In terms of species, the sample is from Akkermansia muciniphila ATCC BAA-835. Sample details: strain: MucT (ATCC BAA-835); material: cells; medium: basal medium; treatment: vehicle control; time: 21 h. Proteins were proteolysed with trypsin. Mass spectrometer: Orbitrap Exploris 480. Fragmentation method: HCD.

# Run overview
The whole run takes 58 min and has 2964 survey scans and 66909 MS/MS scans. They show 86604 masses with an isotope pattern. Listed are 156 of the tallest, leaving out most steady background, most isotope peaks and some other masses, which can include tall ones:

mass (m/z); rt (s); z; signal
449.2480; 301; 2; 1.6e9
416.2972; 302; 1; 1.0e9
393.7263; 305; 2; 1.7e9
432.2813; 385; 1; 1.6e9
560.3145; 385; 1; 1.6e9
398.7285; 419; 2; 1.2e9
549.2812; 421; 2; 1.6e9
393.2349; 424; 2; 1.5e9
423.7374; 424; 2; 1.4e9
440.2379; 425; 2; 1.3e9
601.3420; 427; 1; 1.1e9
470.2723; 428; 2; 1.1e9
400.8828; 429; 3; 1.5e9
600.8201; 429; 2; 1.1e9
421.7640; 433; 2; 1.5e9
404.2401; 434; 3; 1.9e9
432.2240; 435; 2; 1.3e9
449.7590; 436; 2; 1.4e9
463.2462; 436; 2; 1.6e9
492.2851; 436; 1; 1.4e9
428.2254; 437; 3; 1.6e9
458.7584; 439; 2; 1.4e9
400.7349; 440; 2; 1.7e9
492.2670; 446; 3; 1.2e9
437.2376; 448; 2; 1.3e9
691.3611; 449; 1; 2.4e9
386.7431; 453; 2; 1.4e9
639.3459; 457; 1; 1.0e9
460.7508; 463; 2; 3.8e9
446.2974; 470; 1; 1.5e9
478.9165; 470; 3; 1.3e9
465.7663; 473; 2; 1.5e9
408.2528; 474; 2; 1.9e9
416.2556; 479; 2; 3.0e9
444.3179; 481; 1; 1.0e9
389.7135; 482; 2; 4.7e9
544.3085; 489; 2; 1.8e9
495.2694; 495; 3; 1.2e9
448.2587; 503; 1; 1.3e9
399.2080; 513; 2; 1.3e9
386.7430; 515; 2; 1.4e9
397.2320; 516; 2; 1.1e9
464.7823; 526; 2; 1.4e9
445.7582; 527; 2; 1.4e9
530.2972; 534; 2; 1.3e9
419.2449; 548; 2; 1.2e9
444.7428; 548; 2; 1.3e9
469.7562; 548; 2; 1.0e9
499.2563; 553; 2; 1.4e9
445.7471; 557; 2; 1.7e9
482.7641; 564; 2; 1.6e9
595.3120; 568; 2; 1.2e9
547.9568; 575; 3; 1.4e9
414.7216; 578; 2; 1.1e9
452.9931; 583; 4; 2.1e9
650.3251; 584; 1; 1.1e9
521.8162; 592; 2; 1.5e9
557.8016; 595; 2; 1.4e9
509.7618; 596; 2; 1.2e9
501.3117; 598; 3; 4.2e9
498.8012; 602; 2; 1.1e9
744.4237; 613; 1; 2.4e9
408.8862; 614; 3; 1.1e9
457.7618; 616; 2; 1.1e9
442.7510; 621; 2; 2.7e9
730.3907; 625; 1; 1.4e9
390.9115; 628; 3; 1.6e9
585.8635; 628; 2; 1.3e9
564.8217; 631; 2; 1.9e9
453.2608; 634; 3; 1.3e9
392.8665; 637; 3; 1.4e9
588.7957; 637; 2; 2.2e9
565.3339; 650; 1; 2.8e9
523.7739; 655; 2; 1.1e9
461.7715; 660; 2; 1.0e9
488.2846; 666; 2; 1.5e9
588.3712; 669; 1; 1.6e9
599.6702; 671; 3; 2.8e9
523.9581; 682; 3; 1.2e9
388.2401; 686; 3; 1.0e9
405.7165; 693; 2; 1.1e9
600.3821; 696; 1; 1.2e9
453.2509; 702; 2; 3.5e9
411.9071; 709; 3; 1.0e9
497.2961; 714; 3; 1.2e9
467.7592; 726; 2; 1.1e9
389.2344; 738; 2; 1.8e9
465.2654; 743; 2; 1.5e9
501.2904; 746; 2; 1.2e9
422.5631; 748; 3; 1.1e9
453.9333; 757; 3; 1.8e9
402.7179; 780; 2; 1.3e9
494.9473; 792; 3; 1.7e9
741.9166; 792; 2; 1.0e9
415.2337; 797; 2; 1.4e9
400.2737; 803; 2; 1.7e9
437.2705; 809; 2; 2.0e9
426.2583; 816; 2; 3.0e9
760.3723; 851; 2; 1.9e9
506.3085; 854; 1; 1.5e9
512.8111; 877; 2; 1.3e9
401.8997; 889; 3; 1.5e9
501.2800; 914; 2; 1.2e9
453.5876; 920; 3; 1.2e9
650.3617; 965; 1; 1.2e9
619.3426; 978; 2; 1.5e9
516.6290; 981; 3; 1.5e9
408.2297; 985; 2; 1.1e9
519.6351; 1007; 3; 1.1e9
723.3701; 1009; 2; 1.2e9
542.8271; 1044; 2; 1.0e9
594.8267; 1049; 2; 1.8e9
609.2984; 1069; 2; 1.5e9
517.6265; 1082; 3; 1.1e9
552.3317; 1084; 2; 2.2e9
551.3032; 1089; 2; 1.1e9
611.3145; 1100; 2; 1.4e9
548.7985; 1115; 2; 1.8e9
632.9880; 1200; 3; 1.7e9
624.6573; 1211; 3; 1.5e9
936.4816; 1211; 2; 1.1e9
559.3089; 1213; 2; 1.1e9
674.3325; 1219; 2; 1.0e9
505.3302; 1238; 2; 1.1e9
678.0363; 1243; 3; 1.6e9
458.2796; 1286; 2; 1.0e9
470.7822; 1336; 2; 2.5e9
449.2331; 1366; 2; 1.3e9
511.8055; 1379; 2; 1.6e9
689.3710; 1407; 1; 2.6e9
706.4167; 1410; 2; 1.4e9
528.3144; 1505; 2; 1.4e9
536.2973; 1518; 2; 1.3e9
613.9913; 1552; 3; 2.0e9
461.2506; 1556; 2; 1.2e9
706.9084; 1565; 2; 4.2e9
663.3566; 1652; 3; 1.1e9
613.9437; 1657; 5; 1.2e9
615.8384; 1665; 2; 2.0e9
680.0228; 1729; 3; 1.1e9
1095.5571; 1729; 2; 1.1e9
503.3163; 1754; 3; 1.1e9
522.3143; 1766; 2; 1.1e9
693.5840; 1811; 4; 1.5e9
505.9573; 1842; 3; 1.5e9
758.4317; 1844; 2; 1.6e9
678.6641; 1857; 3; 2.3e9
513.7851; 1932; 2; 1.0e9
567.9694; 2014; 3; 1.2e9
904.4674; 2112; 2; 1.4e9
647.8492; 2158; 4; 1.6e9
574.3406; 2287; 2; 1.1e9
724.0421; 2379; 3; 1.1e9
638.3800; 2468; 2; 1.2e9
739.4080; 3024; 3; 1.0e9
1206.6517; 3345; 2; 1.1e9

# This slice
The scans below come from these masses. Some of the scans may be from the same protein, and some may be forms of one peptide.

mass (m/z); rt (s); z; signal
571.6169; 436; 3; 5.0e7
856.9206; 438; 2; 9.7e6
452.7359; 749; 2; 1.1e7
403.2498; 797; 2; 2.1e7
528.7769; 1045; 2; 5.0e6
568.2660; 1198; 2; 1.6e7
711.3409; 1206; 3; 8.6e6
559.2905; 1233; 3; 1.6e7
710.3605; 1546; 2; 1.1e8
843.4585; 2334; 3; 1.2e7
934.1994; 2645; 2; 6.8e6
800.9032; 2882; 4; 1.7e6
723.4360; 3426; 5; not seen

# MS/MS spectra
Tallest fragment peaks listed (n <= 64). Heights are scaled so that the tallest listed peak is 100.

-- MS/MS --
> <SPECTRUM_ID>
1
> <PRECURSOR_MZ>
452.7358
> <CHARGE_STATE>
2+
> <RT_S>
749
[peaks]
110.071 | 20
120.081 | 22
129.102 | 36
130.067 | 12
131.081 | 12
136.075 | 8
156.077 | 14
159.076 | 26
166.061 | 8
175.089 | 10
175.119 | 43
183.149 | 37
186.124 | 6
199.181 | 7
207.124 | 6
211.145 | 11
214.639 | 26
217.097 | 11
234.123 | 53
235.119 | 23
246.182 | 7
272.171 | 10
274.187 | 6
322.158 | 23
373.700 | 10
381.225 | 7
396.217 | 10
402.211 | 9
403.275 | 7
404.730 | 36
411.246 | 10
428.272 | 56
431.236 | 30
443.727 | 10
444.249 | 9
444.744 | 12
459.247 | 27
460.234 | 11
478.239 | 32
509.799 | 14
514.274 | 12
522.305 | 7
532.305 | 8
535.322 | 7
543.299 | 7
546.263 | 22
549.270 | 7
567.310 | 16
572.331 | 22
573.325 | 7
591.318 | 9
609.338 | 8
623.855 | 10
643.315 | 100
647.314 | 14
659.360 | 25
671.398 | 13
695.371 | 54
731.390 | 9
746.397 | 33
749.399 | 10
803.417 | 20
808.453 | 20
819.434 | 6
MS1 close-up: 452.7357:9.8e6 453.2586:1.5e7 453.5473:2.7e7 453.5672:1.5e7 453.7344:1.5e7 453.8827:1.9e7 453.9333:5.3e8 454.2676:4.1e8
Fragment annotation:
y1+: 156.077
y3+: 459.247
y4+: 572.331
y5+: 659.360
y6+: 746.397
y6++: 373.700
y7+: 803.417
y7++: 402.211
b2+: 159.076
b7+: 749.399
b7-H2O+: 731.390
a2+: 131.081
prec-H2O++: 443.727
Imm-H: 110.071
Imm-F: 120.081
Candidate: TGSSLFRH - 99%
Protein: Conserved hypothetical integral membrane protein (Amuc_1968, B2UNR5)

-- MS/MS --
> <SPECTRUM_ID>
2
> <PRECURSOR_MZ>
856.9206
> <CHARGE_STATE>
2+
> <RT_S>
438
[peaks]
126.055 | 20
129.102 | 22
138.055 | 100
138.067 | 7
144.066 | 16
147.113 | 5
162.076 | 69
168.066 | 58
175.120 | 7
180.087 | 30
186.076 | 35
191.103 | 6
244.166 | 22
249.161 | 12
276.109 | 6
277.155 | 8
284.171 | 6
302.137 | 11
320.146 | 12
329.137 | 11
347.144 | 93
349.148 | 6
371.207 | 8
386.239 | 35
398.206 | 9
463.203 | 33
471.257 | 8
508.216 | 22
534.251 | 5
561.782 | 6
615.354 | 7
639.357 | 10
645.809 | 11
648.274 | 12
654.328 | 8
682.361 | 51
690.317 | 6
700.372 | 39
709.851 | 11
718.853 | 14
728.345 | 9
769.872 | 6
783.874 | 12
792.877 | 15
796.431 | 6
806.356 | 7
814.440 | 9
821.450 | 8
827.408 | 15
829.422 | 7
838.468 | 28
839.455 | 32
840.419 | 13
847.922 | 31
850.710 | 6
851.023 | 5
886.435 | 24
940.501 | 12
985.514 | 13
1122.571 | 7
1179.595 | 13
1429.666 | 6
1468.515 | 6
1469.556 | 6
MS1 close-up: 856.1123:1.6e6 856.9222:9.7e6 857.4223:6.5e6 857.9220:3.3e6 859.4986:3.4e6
Fragment annotation:
y1+: 147.113
y2+: 284.171
y3+: 371.207
y8+: 829.422
y9+: 886.435
y10+: 985.514
y11+: 1122.571
y11++: 561.782
y12+: 1179.595
y13++: 654.328
y14++: 718.853
b2+: 277.155
b4+: 534.251
b6+: 728.345
b7+: 827.408
b14+: 1429.666
b15++: 783.874
y1-H2O+: 129.102
y13-NH3++: 645.809
y14-H2O++: 709.851
a2+: 249.161
prec-H2O++: 847.922
Candidate: YIEQGHVGGKGSESHK - 99%
Protein: Putative K(+)-stimulated pyrophosphate-energized sodium pump (hppA, B2ULG2)

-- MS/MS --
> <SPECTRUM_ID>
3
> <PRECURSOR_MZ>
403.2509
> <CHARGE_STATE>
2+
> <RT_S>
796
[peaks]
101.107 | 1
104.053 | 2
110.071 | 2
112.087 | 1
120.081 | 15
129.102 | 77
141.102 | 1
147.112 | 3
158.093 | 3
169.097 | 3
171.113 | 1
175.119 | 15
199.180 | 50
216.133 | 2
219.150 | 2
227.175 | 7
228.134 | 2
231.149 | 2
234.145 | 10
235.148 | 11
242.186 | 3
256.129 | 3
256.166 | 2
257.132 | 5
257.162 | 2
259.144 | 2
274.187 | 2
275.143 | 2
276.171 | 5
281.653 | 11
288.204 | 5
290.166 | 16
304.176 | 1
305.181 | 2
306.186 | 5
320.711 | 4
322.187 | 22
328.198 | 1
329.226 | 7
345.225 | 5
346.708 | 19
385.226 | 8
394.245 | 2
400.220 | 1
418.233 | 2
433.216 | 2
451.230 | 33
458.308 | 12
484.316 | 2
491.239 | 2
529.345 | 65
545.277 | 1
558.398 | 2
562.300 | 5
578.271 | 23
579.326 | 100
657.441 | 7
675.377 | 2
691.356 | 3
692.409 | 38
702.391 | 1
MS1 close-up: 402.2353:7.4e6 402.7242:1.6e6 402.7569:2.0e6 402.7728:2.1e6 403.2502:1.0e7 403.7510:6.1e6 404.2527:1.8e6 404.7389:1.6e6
Fragment annotation: no ion series assigned
Candidate: none found

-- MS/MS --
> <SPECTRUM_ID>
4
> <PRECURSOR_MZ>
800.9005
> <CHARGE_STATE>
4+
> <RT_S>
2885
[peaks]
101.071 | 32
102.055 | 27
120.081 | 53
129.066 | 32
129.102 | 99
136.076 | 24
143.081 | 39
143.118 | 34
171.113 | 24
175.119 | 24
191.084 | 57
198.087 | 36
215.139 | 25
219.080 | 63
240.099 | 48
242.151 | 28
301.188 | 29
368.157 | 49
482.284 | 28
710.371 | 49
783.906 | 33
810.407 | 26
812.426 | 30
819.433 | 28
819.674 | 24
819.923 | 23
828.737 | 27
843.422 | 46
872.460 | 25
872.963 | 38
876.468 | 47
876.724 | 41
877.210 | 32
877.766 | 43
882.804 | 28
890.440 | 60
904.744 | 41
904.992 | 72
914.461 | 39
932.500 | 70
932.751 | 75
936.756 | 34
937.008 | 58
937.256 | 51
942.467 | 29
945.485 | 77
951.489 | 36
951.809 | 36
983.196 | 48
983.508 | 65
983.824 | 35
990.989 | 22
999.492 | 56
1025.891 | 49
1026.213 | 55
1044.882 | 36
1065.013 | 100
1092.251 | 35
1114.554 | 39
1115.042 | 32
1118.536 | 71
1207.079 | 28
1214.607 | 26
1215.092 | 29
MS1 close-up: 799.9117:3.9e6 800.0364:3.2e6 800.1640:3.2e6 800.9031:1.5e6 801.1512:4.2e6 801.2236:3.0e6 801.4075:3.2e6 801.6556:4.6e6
Fragment annotation:
y1+: 175.119
y7+: 890.440
y9+: 1118.536
y21++: 1214.607
y24+++: 914.461
b2+: 219.080
a2+: 191.084
Imm-Q: 101.071
Imm-E: 102.055
Imm-F: 120.081
Candidate: SMIQTIVTSLFHGHSVKTDPMPDFNLER - 60%
Protein: Lipocalin family protein (Amuc_1177, B2URB7), if the peptide is right

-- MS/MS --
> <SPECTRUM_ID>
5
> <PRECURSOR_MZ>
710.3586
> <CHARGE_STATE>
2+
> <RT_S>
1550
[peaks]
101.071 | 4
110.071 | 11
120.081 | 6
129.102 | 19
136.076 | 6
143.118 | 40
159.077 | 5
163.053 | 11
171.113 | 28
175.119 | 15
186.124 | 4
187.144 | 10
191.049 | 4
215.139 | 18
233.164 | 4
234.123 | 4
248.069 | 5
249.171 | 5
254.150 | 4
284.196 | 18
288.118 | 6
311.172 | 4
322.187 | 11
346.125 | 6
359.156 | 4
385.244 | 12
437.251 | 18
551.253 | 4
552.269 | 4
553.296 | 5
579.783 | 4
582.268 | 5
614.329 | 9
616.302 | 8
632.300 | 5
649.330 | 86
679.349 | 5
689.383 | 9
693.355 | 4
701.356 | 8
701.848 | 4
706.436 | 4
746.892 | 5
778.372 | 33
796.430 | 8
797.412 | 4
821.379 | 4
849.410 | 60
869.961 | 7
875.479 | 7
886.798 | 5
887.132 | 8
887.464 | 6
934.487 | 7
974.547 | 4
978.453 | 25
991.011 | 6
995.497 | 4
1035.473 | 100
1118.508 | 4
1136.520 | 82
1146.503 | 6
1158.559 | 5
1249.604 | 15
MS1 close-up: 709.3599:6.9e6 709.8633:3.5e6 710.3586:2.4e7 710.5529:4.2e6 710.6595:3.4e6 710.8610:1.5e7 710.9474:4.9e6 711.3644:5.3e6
Fragment annotation:
y1+: 175.119
y3+: 437.251
y5+: 649.330
y6+: 778.372
y7+: 849.410
y8+: 978.453
y9+: 1035.473
y10+: 1136.520
y11+: 1249.604
b2+: 171.113
b3+: 284.196
b4+: 385.244
y5-NH3+: 632.300
y10-H2O+: 1118.508
y11-H2O++: 616.302
b6-H2O+: 553.296
a2+: 143.118
prec-H2O++: 701.356
prec-NH3++: 701.848
int TG: 159.077
int LT-CO: 187.144
int LT: 215.139
int TGE: 288.118
int TGEA: 359.156
Imm-Y: 136.076
Candidate: GILTGEAEPDYVR - 99%
Protein: Putative K(+)-stimulated pyrophosphate-energized sodium pump (hppA, B2ULG2)
Likely interfering peptide: TEDVVSVGDVVTAK (2+), giving b3+ 346.125, y7+ 689.383, y9+ 875.479, y10+ 974.547

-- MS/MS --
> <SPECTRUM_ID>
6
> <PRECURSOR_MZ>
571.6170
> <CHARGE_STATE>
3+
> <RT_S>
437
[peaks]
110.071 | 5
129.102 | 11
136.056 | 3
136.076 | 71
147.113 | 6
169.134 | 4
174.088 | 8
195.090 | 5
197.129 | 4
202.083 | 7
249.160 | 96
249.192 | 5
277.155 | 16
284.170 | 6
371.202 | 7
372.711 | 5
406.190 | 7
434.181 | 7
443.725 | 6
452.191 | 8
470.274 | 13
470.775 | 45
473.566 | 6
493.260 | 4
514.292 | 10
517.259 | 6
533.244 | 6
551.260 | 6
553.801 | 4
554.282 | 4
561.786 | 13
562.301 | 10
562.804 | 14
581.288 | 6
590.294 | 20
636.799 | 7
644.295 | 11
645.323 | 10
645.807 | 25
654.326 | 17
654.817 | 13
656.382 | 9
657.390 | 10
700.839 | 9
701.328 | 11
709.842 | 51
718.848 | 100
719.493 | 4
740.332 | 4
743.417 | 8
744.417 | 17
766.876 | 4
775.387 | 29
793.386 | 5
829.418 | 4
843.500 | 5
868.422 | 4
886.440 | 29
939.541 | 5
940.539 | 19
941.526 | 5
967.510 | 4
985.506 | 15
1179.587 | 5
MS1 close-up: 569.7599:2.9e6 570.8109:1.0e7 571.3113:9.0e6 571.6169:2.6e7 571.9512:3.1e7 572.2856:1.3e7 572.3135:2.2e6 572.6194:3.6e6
Same neutral mass as scan 2, at another charge and at about the same time. Shared peaks include that scan's y3+, y8+, y9+, y10+, y11++, y12+, y13++ and y14++.
Fragment annotation:
y1+: 147.113
y2+: 284.170
y3+: 371.202
y6+: 644.295
y8+: 829.418
y9+: 886.440
y9++: 443.725
y10+: 985.506
y10++: 493.260
y11++: 561.786
y12+: 1179.587
y12++: 590.294
y13++: 654.326
y14++: 718.848
y15++: 775.387
y15+++: 517.259
b2+: 277.155
b3+: 406.190
y1-H2O+: 129.102
y9-H2O+: 868.422
y10-H2O+: 967.510
y12-H2O++: 581.288
y13-H2O++: 645.323
y13-NH3++: 645.807
y14-H2O++: 709.842
y15-NH3++: 766.876
a2+: 249.160
int GH: 195.090
int EQGH: 452.191
Imm-H: 110.071
Imm-Y: 136.076
Candidate: YIEQGHVGGKGSESHK - 99%
Protein: Putative K(+)-stimulated pyrophosphate-energized sodium pump (hppA, B2ULG2)

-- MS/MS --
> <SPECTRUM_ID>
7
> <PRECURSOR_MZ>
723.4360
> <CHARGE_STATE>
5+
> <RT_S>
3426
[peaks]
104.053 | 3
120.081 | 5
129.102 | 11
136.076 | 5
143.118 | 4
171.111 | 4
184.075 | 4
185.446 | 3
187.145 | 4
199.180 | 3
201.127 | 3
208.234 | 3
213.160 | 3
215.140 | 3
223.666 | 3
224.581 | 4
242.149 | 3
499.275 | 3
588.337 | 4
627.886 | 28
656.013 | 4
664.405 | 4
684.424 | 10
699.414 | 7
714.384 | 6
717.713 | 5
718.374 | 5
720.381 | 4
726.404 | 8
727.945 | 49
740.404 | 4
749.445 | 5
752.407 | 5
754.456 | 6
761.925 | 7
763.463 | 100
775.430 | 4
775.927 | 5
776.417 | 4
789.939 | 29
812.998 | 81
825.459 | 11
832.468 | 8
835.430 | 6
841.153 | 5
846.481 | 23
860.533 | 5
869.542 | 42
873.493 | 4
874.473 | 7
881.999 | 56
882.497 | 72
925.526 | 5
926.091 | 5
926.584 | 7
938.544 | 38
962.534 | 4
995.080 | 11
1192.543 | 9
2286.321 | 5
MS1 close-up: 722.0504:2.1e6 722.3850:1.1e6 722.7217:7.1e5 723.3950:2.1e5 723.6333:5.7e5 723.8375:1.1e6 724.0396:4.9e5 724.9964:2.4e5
Fragment annotation:
y12++: 627.886
y13++: 684.424
y14++: 727.945
y15++: 763.463
y16++: 812.998
y17++: 869.542
y18++: 926.091
b2+: 215.140
b14++: 789.939
b15++: 846.481
b16++: 881.999
b16+++: 588.337
b17++: 938.544
b18++: 995.080
b21+++: 749.445
y1-H2O+: 129.102
y15-H2O++: 754.456
y17-H2O++: 860.533
b16-NH3++: 873.493
a2+: 187.145
int GL-CO: 143.118
int GL: 171.111
int LV: 213.160
int IAG: 242.149
Imm-F: 120.081
Imm-Y: 136.076
b16++ iso1: 882.497
Candidate: TLFDKYNRSLVIAGLALLVASIGVVVLSRRPSGK - 90%
Protein: NADH-quinone oxidoreductase subunit J (Amuc_1608, B2ULY4)

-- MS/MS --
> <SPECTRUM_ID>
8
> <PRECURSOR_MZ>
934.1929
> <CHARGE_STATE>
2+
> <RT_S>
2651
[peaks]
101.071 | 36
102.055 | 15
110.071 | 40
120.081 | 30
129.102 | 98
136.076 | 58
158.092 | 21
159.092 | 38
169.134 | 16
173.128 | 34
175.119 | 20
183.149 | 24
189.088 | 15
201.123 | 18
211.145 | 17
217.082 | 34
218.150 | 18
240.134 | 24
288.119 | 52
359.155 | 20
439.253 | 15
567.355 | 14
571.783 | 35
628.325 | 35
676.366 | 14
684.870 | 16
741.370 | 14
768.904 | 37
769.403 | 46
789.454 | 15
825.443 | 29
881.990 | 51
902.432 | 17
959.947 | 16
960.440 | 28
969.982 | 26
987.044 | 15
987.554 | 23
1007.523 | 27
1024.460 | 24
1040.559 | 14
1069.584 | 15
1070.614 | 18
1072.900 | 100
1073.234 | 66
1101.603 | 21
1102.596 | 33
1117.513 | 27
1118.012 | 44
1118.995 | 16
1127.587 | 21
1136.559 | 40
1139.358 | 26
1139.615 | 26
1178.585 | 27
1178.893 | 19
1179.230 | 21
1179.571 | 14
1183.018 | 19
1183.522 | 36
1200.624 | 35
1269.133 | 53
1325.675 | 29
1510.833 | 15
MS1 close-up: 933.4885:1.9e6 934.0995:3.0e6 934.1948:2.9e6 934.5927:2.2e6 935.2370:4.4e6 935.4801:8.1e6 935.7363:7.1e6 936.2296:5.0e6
Fragment annotation: no ion series assigned
Candidate: no peptide assigned

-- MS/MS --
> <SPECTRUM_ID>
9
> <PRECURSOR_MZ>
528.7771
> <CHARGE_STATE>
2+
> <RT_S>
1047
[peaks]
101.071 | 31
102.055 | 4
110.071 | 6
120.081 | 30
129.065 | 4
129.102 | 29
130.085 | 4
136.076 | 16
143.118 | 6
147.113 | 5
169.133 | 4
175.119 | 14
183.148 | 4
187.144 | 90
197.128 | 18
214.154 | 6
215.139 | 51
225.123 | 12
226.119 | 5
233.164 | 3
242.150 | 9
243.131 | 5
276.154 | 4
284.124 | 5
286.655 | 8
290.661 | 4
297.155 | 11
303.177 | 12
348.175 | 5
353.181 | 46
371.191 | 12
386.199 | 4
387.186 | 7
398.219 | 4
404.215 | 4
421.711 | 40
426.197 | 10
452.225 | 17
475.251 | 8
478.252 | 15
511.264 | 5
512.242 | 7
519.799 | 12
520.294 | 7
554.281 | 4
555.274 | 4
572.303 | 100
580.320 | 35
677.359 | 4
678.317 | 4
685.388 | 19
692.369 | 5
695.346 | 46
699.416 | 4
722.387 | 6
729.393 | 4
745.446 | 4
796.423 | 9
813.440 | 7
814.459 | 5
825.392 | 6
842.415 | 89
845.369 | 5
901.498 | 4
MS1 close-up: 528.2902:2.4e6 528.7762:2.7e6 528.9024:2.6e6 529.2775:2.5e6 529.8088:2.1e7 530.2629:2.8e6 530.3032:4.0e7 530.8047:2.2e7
Fragment annotation:
y1+: 175.119
y3+: 452.225
y4+: 580.320
y4++: 290.661
y5+: 695.346
y5++: 348.175
y6+: 842.415
y6++: 421.711
y7++: 478.252
b2+: 215.139
y5-NH3+: 678.317
y6-NH3+: 825.392
b2-H2O+: 197.128
a2+: 187.144
Imm-F: 120.081
Imm-Y: 136.076
Candidate: TLFDKYNR - 99%
Protein: NADH-quinone oxidoreductase subunit J (Amuc_1608, B2ULY4)
Likely interfering peptide: ELQIPAQEK (2+), giving y1+ 147.113, y2+ 276.154, b3+ 371.191, y3+ 404.215, y4+ 475.251, y5+ 572.303, y6+ 685.388

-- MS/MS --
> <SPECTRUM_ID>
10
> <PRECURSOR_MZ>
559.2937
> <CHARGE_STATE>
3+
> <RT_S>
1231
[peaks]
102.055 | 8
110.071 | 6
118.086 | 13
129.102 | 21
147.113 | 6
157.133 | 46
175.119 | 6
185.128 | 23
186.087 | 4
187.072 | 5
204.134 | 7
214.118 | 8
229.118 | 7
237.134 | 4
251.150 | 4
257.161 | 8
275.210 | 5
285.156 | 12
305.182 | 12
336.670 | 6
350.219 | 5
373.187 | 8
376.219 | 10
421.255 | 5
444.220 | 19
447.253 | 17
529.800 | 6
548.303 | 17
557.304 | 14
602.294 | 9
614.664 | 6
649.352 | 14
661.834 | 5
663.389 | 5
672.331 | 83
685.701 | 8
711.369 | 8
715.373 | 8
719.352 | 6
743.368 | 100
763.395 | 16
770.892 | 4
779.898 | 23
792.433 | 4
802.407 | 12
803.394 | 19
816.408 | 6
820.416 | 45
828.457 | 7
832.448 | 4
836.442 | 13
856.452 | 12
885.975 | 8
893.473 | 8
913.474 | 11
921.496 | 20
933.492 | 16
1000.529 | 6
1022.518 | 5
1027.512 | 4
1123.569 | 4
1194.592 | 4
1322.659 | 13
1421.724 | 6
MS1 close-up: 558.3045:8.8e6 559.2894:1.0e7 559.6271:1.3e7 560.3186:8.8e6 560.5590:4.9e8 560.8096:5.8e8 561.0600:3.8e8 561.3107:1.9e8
Fragment annotation:
y1+: 147.113
y2+: 204.134
y3+: 305.182
y4+: 376.219
y5+: 447.253
y6+: 548.303
y7+: 649.352
y8+: 763.395
y9+: 820.416
y10+: 933.492
b3+: 373.187
b4+: 444.220
b5+: 557.304
b6+: 672.331
b6++: 336.670
b7+: 743.368
b8+: 856.452
b9+: 913.474
b10+: 1027.512
y1-H2O+: 129.102
y9-H2O+: 802.407
y9-NH3+: 803.394
a7+: 715.373
a8+: 828.457
int AL-CO: 157.133
int AL: 185.128
int DA: 187.072
int LD: 229.118
int LGN: 285.156
Candidate: RTDALDALGNTTAATGK - 99%
Protein: Putative K(+)-stimulated pyrophosphate-energized sodium pump (hppA, B2ULG2)

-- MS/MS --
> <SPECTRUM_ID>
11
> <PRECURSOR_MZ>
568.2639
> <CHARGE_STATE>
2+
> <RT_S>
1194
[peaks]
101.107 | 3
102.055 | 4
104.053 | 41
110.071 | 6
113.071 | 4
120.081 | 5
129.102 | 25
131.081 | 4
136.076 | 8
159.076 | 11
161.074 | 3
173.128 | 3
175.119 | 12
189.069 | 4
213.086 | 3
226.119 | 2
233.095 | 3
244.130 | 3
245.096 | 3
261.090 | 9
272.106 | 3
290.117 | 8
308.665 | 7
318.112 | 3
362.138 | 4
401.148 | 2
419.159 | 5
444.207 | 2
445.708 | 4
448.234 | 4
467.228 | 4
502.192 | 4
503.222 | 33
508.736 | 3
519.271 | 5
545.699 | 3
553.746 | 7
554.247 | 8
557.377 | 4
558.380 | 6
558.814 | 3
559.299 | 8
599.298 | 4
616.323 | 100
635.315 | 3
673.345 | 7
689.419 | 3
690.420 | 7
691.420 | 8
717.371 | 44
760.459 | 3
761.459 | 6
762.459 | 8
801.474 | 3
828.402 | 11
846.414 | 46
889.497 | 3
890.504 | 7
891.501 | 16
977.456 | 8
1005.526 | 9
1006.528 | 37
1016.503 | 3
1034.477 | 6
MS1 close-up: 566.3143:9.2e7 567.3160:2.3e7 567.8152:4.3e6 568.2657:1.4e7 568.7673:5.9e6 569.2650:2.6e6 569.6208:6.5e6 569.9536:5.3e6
Fragment annotation:
y1+: 175.119
y4+: 448.234
y5+: 519.271
y6+: 616.323
y6++: 308.665
y7+: 717.371
y8+: 846.414
y9+: 977.456
y10+: 1034.477
b2+: 159.076
b3+: 290.117
b4+: 419.159
y6-NH3+: 599.298
y8-H2O+: 828.402
y10-H2O++: 508.736
b3-H2O+: 272.106
b4-H2O+: 401.148
b5-H2O+: 502.192
a2+: 131.081
int GM-CO: 161.074
int GM: 189.069
int ME-CO: 233.095
int ME: 261.090
int GME: 318.112
int MET: 362.138
Imm-E: 102.055
Imm-M: 104.053
Candidate: TGMETPACGLR - 99%
Protein: NADH-quinone oxidoreductase subunit J (Amuc_1608, B2ULY4)

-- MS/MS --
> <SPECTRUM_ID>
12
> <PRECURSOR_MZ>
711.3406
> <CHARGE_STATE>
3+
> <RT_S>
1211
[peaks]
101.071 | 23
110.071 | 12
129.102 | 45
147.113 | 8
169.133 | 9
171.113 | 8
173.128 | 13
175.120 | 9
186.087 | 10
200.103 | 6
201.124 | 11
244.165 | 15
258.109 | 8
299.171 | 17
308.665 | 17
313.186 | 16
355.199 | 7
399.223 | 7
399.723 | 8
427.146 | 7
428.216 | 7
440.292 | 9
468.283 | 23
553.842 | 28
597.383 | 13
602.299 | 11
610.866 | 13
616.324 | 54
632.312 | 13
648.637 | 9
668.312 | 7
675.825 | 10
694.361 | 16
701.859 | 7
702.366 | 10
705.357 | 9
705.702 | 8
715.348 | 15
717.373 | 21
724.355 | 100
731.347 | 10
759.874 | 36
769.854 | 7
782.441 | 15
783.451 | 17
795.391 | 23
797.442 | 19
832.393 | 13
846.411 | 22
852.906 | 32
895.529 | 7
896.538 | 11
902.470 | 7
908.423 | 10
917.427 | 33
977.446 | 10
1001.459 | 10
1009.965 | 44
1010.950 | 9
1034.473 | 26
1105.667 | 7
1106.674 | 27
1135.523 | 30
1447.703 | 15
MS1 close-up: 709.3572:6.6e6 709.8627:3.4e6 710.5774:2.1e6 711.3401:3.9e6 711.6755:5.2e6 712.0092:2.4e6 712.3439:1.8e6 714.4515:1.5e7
Compared with scan 11, this peptide measures about 996.49 Da heavier. Shared peaks include scan 11's y1+, y6+, y6++, y7+, y8+, y9+ and y10+.
Fragment annotation:
y1+: 175.120
y6+: 616.324
y6++: 308.665
y7+: 717.373
y8+: 846.411
y9+: 977.446
y10+: 1034.473
y11+: 1135.523
y12++: 632.312
y13++: 675.825
y14+: 1447.703
y14++: 724.355
y15++: 759.874
y16++: 795.391
y17++: 852.906
y18++: 917.427
y20++: 1009.965
b2+: 171.113
b3+: 299.171
b4+: 428.216
y14-H2O++: 715.348
y18-H2O++: 908.423
y20-NH3++: 1001.459
int GQ: 186.087
int QE: 258.109
int PSK: 313.186
int PSKTGM: 602.299
Imm-Q: 101.071
Candidate: IGQEDAAPSKTGMETPACGLR - 99%
Protein: NADH-quinone oxidoreductase subunit J (Amuc_1608, B2ULY4)

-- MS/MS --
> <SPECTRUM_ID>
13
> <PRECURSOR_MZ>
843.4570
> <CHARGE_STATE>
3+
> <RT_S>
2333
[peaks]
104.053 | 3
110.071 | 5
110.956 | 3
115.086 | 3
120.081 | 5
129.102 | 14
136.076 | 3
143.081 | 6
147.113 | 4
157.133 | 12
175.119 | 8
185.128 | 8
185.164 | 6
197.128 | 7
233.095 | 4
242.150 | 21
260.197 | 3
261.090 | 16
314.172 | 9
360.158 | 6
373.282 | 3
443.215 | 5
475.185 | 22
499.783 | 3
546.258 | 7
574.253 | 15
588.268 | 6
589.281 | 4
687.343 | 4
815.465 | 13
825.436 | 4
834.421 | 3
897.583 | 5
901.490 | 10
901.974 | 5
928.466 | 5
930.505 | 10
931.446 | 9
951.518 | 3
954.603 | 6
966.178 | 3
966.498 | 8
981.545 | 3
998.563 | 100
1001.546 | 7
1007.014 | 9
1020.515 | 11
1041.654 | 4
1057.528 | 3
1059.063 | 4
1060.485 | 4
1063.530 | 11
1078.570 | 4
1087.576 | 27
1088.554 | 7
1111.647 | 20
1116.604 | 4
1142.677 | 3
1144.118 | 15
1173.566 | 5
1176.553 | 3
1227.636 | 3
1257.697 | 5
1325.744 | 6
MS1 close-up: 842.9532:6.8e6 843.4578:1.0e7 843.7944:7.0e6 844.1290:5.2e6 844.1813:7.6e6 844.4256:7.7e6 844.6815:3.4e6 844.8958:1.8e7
Fragment annotation:
y1+: 147.113
y2+: 260.197
y3+: 373.282
y8+: 897.583
y9+: 954.603
y11+: 1142.677
y12+: 1257.697
y15++: 815.465
y17++: 901.490
y19++: 1001.546
y20++: 1059.063
y21++: 1087.576
y22++: 1144.118
b2+: 143.081
b3+: 242.150
y1-H2O+: 129.102
y21-H2O++: 1078.570
a2+: 115.086
int DPF: 360.158
Imm-F: 120.081
Candidate: AAVIGDTVGDPFKDTSGPSLNILIK - 99%
Protein: Putative K(+)-stimulated pyrophosphate-energized sodium pump (hppA, B2ULG2)
Likely interfering peptide: ALEYLEIARDADPESQAAKKLEPWIDNMR (4+), giving y1+ 175.119, b2+ 185.128, b3+ 314.172, y7+ 931.446, y8+ 1060.485, y9+ 1173.566

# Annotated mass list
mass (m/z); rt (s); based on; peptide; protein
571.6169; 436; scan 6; YIEQGHVGGKGSESHK; hppA
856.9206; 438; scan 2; YIEQGHVGGKGSESHK; hppA
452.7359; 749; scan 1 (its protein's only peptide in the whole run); TGSSLFRH; Conserved hypothetical integral membrane protein (B2UNR5) (rests on one peptide)
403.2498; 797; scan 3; unknown; -
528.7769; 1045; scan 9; TLFDKYNR; NADH-quinone oxidoreductase subunit J (B2ULY4)
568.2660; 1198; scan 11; TGMETPACGLR; NADH-quinone oxidoreductase subunit J (B2ULY4)
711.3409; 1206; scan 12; IGQEDAAPSKTGMETPACGLR; NADH-quinone oxidoreductase subunit J (B2ULY4)
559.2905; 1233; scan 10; RTDALDALGNTTAATGK; hppA
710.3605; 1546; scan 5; GILTGEAEPDYVR; hppA
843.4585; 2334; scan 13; AAVIGDTVGDPFKDTSGPSLNILIK; hppA
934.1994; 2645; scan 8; unknown; -
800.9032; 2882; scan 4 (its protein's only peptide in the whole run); SMIQTIVTSLFHGHSVKTDPMPDFNLER (uncertain); Lipocalin family protein (B2URB7), if the peptide is right (rests on one peptide)
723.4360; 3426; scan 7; TLFDKYNRSLVIAGLALLVASIGVVVLSRRPSGK; NADH-quinone oxidoreductase subunit J (B2ULY4)

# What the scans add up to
- Scans 2, 5, 6, 10 and 13: 4 peptides of Putative K(+)-stimulated pyrophosphate-energized sodium pump (hppA, B2ULG2). These scans cover residues 474-490, 604-616 and 683-723 of its 742 residues.
- Scans 7, 9, 11 and 12: 4 peptides of NADH-quinone oxidoreductase subunit J (Amuc_1608, B2ULY4). These scans cover residues 138-158 and 203-236 of its 236 residues.